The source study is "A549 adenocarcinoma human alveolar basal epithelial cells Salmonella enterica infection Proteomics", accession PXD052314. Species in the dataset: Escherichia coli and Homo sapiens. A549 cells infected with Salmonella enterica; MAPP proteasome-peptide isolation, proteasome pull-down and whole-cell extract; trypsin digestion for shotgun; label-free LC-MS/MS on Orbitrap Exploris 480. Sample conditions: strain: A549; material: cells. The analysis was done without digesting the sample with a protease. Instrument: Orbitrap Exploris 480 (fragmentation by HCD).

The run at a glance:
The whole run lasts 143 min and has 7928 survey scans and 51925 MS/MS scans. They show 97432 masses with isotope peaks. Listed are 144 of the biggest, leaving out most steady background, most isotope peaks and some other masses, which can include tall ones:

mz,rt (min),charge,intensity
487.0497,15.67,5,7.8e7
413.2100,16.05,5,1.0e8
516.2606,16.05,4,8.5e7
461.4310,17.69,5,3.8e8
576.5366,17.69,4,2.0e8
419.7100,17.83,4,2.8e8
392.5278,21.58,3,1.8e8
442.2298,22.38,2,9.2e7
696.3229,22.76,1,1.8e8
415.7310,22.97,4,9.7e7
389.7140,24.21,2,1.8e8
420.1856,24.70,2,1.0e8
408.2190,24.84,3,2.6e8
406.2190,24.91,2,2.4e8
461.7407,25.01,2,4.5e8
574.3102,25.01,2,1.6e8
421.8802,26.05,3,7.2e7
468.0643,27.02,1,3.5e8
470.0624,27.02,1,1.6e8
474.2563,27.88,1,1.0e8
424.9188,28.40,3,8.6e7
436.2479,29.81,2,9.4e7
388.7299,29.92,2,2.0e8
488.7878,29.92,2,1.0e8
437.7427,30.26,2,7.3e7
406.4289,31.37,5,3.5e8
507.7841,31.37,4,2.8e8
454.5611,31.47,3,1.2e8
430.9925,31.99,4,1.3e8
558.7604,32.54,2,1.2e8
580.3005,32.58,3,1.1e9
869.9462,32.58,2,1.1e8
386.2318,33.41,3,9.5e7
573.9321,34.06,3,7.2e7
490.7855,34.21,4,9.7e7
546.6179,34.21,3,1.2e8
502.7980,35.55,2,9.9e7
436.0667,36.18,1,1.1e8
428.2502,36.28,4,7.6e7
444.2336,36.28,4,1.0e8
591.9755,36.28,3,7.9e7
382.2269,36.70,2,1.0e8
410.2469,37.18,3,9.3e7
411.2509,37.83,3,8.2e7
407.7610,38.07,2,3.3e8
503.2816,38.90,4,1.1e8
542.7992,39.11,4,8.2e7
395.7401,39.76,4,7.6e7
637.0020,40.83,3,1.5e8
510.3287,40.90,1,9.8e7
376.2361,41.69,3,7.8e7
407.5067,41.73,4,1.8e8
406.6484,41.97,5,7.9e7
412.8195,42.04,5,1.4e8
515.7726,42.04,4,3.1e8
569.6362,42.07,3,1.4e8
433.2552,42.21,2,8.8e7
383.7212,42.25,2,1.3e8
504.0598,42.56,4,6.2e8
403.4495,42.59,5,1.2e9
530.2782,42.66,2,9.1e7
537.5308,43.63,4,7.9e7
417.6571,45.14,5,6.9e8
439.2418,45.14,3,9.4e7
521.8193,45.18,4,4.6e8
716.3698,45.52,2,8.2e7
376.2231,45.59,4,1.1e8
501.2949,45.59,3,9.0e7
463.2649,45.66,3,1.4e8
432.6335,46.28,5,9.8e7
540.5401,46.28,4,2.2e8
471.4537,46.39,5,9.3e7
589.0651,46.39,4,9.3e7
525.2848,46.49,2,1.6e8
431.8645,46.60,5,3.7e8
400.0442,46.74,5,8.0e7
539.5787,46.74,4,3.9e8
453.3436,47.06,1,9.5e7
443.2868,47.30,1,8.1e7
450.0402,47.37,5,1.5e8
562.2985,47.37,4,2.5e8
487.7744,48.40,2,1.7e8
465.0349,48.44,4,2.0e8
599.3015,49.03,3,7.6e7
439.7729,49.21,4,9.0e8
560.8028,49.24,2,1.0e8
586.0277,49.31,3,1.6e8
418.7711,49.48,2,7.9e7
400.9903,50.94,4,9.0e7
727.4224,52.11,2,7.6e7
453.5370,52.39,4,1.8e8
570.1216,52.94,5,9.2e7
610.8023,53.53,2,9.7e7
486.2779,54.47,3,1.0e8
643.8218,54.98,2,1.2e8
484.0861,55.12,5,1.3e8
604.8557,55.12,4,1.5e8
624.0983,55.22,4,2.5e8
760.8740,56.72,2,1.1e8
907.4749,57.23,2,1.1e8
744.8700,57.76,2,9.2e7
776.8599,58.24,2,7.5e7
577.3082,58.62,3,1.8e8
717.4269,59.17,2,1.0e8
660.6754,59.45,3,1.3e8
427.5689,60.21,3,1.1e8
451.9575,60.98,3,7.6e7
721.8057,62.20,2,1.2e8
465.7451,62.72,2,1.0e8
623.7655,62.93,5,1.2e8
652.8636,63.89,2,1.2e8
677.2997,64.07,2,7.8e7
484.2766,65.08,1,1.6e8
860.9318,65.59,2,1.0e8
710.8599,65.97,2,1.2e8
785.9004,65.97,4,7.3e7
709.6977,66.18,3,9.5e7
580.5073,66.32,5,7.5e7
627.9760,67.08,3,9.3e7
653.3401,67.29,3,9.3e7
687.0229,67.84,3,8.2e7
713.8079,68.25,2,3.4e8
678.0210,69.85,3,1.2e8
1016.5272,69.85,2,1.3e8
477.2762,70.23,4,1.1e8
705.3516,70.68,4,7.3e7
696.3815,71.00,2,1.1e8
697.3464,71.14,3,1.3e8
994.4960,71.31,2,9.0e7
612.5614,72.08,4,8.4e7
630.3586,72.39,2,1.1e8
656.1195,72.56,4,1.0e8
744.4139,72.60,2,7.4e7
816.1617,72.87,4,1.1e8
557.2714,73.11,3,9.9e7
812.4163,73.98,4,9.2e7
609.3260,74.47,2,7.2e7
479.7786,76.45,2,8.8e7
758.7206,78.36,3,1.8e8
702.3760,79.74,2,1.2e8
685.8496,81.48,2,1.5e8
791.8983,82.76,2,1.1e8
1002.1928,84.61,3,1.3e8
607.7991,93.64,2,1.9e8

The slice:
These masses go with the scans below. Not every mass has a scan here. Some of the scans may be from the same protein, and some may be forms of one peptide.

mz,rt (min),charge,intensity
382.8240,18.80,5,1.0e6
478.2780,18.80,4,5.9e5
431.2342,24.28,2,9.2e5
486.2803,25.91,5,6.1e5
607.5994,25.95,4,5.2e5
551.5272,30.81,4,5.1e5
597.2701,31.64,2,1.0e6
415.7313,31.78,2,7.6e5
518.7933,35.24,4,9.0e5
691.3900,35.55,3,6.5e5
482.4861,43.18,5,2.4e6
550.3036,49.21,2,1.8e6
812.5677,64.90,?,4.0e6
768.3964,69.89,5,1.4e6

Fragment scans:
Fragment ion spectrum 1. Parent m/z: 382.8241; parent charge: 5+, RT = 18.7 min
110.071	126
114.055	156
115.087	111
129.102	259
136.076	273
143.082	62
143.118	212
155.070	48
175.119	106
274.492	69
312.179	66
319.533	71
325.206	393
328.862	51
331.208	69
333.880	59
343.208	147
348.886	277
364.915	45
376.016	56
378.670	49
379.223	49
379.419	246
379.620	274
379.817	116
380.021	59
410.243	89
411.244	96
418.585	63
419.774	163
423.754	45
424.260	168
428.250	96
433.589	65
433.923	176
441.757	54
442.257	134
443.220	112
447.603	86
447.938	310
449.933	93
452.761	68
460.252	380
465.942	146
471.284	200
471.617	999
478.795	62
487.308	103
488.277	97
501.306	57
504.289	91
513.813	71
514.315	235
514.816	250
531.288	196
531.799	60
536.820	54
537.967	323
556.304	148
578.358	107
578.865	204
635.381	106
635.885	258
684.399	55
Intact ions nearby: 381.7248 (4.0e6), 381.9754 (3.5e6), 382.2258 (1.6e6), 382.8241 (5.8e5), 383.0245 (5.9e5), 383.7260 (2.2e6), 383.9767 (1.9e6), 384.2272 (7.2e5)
Proposed peptide: KGLTYLREKHKIMHR (very strong, 99%)
Source protein: Dual specificity mitogen-activated protein kinase kinase 1 (MAP2K1, Q02750)
Assignments: 110.071 (imm(H)); 136.076 (imm(Y)); 175.119 (y1); 274.492 (y6+++); 312.179 (y2); 379.223 (parent-H2O^5); 379.419 (parent-NH3^5); 379.620 (parent-NH3^5 iso1); 379.817 (parent-NH3^5 iso2); 380.021 (parent-NH3^5 iso3); 443.220 (y3); 449.933 (y10+++); 504.289 (y11+++); 531.288 (y8-NH3++); 537.967 (y12+++); 556.304 (y4); 684.399 (y5)

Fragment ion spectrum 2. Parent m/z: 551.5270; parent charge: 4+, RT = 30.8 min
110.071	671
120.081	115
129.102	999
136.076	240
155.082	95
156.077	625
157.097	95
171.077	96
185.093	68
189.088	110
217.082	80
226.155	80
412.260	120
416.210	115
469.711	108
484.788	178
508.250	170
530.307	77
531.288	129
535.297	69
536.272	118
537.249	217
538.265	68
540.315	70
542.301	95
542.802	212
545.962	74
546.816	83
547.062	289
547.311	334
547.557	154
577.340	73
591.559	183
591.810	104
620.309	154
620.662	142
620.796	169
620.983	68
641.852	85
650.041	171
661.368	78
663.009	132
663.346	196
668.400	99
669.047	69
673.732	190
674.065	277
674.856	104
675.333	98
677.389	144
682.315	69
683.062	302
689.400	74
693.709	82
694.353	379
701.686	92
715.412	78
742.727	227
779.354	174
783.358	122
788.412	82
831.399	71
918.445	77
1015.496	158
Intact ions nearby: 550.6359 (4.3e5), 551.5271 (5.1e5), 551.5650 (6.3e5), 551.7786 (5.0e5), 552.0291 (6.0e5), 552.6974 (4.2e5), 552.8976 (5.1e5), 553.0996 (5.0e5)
Proposed peptide: TDKGNNPKGYLPSHYERVQ (strong, 90%)
Source protein: Pre-mRNA-processing-splicing factor 8 (PRPF8, Q6P2Q9)
Assignments: 110.071 (imm(H)); 136.076 (imm(Y)); 189.088 (a2); 217.082 (b2); 416.210 (y6++); 508.250 (y8++); 531.288 (y4); 538.265 (b10++); 620.309 (y16+++); 663.009 (y17+++); 663.346 (y17+++ iso1); 694.353 (y5); 918.445 (y7); 1015.496 (y8)

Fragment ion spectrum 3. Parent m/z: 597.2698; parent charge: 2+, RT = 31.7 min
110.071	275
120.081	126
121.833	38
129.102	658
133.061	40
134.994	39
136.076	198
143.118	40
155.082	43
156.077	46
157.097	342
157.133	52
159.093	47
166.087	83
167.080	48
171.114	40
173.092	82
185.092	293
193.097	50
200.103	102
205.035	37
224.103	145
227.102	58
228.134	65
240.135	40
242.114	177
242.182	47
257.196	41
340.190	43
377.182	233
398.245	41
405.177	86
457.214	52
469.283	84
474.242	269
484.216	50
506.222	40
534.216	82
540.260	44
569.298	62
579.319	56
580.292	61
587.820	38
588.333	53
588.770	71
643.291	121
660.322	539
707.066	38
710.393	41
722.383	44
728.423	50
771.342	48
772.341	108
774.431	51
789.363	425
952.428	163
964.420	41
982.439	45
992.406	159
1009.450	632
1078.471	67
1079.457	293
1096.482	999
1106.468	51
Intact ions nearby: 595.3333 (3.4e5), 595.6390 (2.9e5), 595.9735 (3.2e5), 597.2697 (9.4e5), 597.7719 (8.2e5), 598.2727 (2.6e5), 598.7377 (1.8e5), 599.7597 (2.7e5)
Proposed peptide: PSGYEWGRQN (very strong, 99%)
Source protein: Pre-mRNA-processing-splicing factor 8 (PRPF8, Q6P2Q9)
Assignments: 133.061 (y1); 136.076 (imm(Y)); 157.097 (a2); 159.093 (imm(W)); 167.080 (b2-H2O); 185.092 (b2); 224.103 (b3-H2O); 242.114 (b3); 377.182 (a4); 405.177 (b4); 457.214 (y4-NH3); 474.242 (y4); 506.222 (a5); 534.216 (b5); 643.291 (y5-NH3); 660.322 (y5); 772.341 (y6-NH3); 789.363 (y6); 952.428 (y7); 1009.450 (y8); 1078.471 (y9-H2O); 1079.457 (y9-NH3); 1096.482 (y9)

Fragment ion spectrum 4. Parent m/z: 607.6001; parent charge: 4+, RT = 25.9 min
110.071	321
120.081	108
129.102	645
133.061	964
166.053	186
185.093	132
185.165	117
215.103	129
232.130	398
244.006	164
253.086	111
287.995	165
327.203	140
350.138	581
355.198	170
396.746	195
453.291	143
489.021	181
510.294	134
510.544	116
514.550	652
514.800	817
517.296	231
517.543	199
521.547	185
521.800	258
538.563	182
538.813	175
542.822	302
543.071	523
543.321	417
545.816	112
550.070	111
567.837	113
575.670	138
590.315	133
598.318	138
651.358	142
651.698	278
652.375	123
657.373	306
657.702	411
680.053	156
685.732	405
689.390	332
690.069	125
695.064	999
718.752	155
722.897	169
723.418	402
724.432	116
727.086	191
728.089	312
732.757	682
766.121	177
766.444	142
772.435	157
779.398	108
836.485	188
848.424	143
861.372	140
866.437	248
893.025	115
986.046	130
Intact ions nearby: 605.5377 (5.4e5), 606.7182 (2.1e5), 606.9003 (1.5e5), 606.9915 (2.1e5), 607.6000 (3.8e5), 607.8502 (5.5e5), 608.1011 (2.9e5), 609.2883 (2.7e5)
Proposed peptide: LREKHKIMHRDVKPSNILVN (strong, 90%)
Source protein: Dual specificity mitogen-activated protein kinase kinase 1 (MAP2K1, Q02750)
Assignments: 110.071 (imm(H)); 133.061 (y1); 215.103 (y2-NH3); 232.130 (y2); 327.203 (y3-H2O); 396.746 (b6++); 453.291 (b7++); 657.373 (b16+++); 657.702 (b16+++ iso1); 695.064 (b17+++); 722.897 (b11++); 732.757 (b18+++); 772.435 (b12++); 836.485 (b13++)

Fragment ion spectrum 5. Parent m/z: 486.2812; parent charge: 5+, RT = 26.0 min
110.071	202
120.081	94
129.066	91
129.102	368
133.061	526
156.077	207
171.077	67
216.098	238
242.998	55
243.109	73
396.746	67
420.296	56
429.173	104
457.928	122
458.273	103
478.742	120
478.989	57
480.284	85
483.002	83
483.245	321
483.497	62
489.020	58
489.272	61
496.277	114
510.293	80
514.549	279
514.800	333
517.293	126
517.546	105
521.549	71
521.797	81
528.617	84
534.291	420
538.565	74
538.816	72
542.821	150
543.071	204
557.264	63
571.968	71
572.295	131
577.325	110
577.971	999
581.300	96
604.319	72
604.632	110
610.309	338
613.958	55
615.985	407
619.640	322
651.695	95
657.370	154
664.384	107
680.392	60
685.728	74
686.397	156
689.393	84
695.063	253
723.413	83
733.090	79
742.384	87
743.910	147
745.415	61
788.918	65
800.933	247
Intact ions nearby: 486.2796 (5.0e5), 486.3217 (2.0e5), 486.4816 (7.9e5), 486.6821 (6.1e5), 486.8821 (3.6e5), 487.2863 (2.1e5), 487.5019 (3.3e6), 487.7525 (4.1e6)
Same neutral mass as scan 4, at another charge and at about the same time. The peaks in common include scan 4's b6++, b16+++, b17+++ and y1.
Proposed peptide: LREKHKIMHRDVKPSNILVN (strong, 90%)
Source protein: Dual specificity mitogen-activated protein kinase kinase 1 (MAP2K1, Q02750)
Assignments: 110.071 (imm(H)); 133.061 (y1); 396.746 (b6++); 510.293 (b8-NH3++); 657.370 (b16+++); 664.384 (b5); 695.063 (b17+++)

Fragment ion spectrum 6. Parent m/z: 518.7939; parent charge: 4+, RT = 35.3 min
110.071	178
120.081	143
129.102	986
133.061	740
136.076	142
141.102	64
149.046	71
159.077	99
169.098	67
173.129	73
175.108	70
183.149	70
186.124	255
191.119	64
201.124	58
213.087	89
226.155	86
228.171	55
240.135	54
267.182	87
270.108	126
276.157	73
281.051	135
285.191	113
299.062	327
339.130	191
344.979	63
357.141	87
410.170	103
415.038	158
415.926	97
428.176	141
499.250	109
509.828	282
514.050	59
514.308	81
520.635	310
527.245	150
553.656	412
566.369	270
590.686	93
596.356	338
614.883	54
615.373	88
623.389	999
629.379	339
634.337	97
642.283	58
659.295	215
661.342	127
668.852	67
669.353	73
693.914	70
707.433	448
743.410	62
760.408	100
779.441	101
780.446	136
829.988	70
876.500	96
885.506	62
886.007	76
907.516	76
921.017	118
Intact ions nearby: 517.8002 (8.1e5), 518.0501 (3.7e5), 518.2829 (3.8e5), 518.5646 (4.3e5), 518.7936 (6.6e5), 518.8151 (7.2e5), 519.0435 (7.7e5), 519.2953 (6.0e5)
Proposed peptide: PKKKPTPIQLNPAPDGSAVN (strong, 90%)
Source protein: Dual specificity mitogen-activated protein kinase kinase 1 (MAP2K1, Q02750)
Assignments: 133.061 (y1); 226.155 (b2); 270.108 (internal PDG); 357.141 (internal PDGS); 415.926 (b11+++); 428.176 (internal PDGSA); 509.828 (b9++); 527.245 (internal PDGSAV); 566.369 (b10++); 614.883 (b11-NH3++); 623.389 (b11++); 642.283 (y7-NH3); 659.295 (y7); 707.433 (b13++); 876.500 (b17-H2O++); 885.506 (b17++); 886.007 (b17++ iso1); 921.017 (b18++)

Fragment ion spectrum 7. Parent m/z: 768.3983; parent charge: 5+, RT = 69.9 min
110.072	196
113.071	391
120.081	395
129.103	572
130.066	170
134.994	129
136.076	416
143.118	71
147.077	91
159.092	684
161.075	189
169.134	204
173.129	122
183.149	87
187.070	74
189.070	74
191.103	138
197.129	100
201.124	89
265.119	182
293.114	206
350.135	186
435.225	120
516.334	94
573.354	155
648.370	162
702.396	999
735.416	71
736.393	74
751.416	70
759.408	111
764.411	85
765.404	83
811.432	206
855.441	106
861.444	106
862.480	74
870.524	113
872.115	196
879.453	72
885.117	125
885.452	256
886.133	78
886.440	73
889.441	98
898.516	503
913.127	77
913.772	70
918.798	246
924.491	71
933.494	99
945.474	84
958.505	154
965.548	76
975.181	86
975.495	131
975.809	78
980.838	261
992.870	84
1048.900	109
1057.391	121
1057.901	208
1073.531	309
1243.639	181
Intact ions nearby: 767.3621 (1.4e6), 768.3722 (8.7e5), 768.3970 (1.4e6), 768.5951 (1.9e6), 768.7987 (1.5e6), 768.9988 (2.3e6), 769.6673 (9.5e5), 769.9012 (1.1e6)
Proposed peptide: no confident match

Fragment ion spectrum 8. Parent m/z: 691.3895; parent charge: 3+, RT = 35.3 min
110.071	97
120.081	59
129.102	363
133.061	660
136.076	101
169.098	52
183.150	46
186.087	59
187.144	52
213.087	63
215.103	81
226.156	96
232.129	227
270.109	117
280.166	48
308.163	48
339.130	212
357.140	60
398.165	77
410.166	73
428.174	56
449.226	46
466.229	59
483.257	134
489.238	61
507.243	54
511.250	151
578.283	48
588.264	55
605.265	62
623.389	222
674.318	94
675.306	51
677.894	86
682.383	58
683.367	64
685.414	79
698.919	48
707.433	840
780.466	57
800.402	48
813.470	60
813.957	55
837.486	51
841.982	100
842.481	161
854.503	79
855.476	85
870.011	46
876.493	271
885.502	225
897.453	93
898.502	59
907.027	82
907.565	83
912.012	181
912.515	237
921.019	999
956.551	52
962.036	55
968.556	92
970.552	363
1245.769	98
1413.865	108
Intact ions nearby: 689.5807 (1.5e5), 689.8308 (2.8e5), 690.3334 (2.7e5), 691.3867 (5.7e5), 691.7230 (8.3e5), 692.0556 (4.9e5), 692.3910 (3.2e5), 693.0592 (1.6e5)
Same neutral mass as scan 6, in a different charge state and at about the same time. Shared peaks include scan 6's b2, b11++, b13++, b17++, b18++ and y1.
Proposed peptide: PKKKPTPIQLNPAPDGSAVN (strong, 90%)
Source protein: Dual specificity mitogen-activated protein kinase kinase 1 (MAP2K1, Q02750)
Assignments: 133.061 (y1); 169.098 (internal PA); 213.087 (internal PD); 215.103 (y2-NH3); 226.156 (b2); 232.129 (y2); 270.109 (internal PDG); 357.140 (internal PDGS); 623.389 (b11++); 698.919 (b13-NH3++); 707.433 (b13++); 813.470 (b15++); 841.982 (b16++); 842.481 (b16++ iso1); 876.493 (b17-H2O++); 885.502 (b17++); 912.012 (b18-H2O++); 912.515 (b18-H2O++ iso1); 921.019 (b18++); 962.036 (b19-NH3++); 970.552 (b19++); 1245.769 (b11); 1413.865 (b13)

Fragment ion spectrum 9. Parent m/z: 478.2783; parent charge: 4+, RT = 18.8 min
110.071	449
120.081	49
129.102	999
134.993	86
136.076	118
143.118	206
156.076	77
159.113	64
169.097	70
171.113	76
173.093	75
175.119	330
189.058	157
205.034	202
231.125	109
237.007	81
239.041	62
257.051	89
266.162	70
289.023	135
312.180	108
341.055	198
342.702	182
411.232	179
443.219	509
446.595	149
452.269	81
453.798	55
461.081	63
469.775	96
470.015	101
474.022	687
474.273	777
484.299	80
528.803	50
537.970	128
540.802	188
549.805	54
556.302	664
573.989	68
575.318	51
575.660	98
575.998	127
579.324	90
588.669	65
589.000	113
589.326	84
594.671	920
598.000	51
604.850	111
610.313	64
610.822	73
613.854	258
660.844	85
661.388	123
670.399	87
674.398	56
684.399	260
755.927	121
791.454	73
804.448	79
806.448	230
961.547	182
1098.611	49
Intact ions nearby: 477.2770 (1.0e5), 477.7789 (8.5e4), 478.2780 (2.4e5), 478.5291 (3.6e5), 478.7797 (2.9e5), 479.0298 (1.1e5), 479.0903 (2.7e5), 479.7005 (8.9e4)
Same neutral mass as scan 1, in a different charge state and at about the same time. Recurring here: that scan's y1, y2, y3, y4, y5 and y12+++.
Proposed peptide: KGLTYLREKHKIMHR (very strong, 99%)
Source protein: Dual specificity mitogen-activated protein kinase kinase 1 (MAP2K1, Q02750)
Assignments: 110.071 (imm(H)); 136.076 (imm(Y)); 143.118 (internal GL-CO); 169.097 (b2-NH3); 171.113 (internal GL); 175.119 (y1); 266.162 (internal KH); 312.180 (y2); 342.702 (y5++); 411.232 (y6++); 443.219 (y3); 452.269 (b11+++); 474.022 (parent-NH3++++); 474.273 (parent-NH3++++ iso1); 537.970 (y12+++); 556.302 (y4); 575.660 (y13+++); 575.998 (y13+++ iso1); 594.671 (y14+++); 604.850 (b10-H2O++); 613.854 (b10++); 674.398 (y10++); 684.399 (y5); 755.927 (y11++); 791.454 (b13-NH3++); 806.448 (y12++); 961.547 (b8)

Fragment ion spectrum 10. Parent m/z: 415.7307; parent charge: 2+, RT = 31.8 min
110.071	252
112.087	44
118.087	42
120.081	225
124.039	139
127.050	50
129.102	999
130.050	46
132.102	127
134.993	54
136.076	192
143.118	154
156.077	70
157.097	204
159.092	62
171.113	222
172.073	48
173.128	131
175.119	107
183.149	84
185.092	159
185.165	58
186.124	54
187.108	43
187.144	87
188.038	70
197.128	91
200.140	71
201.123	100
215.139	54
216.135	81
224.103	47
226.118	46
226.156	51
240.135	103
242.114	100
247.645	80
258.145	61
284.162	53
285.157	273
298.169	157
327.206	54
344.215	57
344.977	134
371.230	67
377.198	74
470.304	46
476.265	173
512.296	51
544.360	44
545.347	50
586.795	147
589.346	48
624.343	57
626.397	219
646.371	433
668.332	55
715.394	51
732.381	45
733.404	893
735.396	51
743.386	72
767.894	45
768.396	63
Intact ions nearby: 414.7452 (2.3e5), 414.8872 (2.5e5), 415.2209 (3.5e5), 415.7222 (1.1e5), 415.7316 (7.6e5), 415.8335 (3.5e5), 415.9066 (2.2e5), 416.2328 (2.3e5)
Proposed peptide: PSGLVMAR (very strong, 99%)
Source protein: Dual specificity mitogen-activated protein kinase kinase 1 (MAP2K1, Q02750)
Assignments: 112.087 (imm(R-NH3)); 157.097 (a2); 175.119 (y1); 185.092 (b2); 224.103 (b3-H2O); 240.135 (internal SGL-H2O); 242.114 (b3); 258.145 (internal SGL); 377.198 (y3); 476.265 (y4); 589.346 (y5); 646.371 (y6); 715.394 (y7-H2O); 733.404 (y7)

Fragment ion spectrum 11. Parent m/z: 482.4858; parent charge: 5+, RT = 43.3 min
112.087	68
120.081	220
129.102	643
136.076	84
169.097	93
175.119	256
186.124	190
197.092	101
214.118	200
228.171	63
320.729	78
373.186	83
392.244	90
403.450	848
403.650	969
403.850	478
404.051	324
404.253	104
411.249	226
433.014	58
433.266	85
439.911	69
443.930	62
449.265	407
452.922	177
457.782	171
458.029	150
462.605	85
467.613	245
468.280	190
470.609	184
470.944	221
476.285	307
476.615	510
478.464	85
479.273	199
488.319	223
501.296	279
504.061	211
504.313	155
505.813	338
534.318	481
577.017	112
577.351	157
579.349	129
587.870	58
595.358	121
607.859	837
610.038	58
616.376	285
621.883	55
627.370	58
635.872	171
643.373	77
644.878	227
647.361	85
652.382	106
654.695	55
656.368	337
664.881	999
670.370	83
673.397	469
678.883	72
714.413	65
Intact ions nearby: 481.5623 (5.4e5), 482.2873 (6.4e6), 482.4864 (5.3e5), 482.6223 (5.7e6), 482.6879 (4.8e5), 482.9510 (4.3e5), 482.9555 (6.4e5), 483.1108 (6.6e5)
Proposed peptide: no reliable match

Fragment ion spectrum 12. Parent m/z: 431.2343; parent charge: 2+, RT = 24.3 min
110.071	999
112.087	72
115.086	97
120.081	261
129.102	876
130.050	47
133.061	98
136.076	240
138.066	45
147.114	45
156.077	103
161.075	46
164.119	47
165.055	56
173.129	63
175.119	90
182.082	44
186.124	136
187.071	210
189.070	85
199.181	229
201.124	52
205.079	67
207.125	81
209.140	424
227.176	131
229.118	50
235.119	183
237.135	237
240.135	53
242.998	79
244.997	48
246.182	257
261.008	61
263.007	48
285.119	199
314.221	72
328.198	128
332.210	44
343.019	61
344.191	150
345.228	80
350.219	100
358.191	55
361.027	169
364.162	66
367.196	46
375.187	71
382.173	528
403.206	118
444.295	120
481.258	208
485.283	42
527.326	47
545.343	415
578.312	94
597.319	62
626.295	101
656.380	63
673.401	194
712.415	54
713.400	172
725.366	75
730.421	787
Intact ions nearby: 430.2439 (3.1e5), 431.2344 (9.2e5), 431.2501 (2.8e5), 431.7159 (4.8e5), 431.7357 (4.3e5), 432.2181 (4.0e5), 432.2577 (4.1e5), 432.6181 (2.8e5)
Proposed peptide: MGQTVRAV (very strong, 98%)
Source protein: Sorting nexin-7 (SNX7, Q9UNH6)
Assignments: 112.087 (imm(R-NH3)); 161.075 (a2); 189.070 (b2); 328.198 (y3-NH3); 345.228 (y3); 444.295 (y4); 485.283 (internal QTVR); 527.326 (y5-H2O); 545.343 (y5); 656.380 (y6-NH3); 673.401 (y6); 712.415 (y7-H2O); 713.400 (y7-NH3); 730.421 (y7)

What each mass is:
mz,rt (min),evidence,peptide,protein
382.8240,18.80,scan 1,KGLTYLREKHKIMHR,MAP2K1
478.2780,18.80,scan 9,KGLTYLREKHKIMHR,MAP2K1
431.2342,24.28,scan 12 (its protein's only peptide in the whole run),MGQTVRAV,SNX7 (rests on one peptide)
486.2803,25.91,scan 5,LREKHKIMHRDVKPSNILVN,MAP2K1
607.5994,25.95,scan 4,LREKHKIMHRDVKPSNILVN,MAP2K1
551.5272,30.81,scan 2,TDKGNNPKGYLPSHYERVQ,PRPF8
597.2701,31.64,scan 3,PSGYEWGRQN,PRPF8
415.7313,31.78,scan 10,PSGLVMAR,MAP2K1
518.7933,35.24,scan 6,PKKKPTPIQLNPAPDGSAVN,MAP2K1
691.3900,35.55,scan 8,PKKKPTPIQLNPAPDGSAVN,MAP2K1
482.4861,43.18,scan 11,unassigned,-
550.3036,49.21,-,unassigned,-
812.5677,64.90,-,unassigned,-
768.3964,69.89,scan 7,unassigned,-

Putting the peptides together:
- Scans 1, 4, 5, 6, 8, 9 and 10: 4 peptides of Dual specificity mitogen-activated protein kinase kinase 1 (MAP2K1, Q02750). These scans cover residues 2-21, 89-96 and 175-199 of its 393 residues.
- Scans 2 and 3: 2 peptides of Pre-mRNA-processing-splicing factor 8 (PRPF8, Q6P2Q9). These scans cover residues 2232-2260 of its 2335 residues.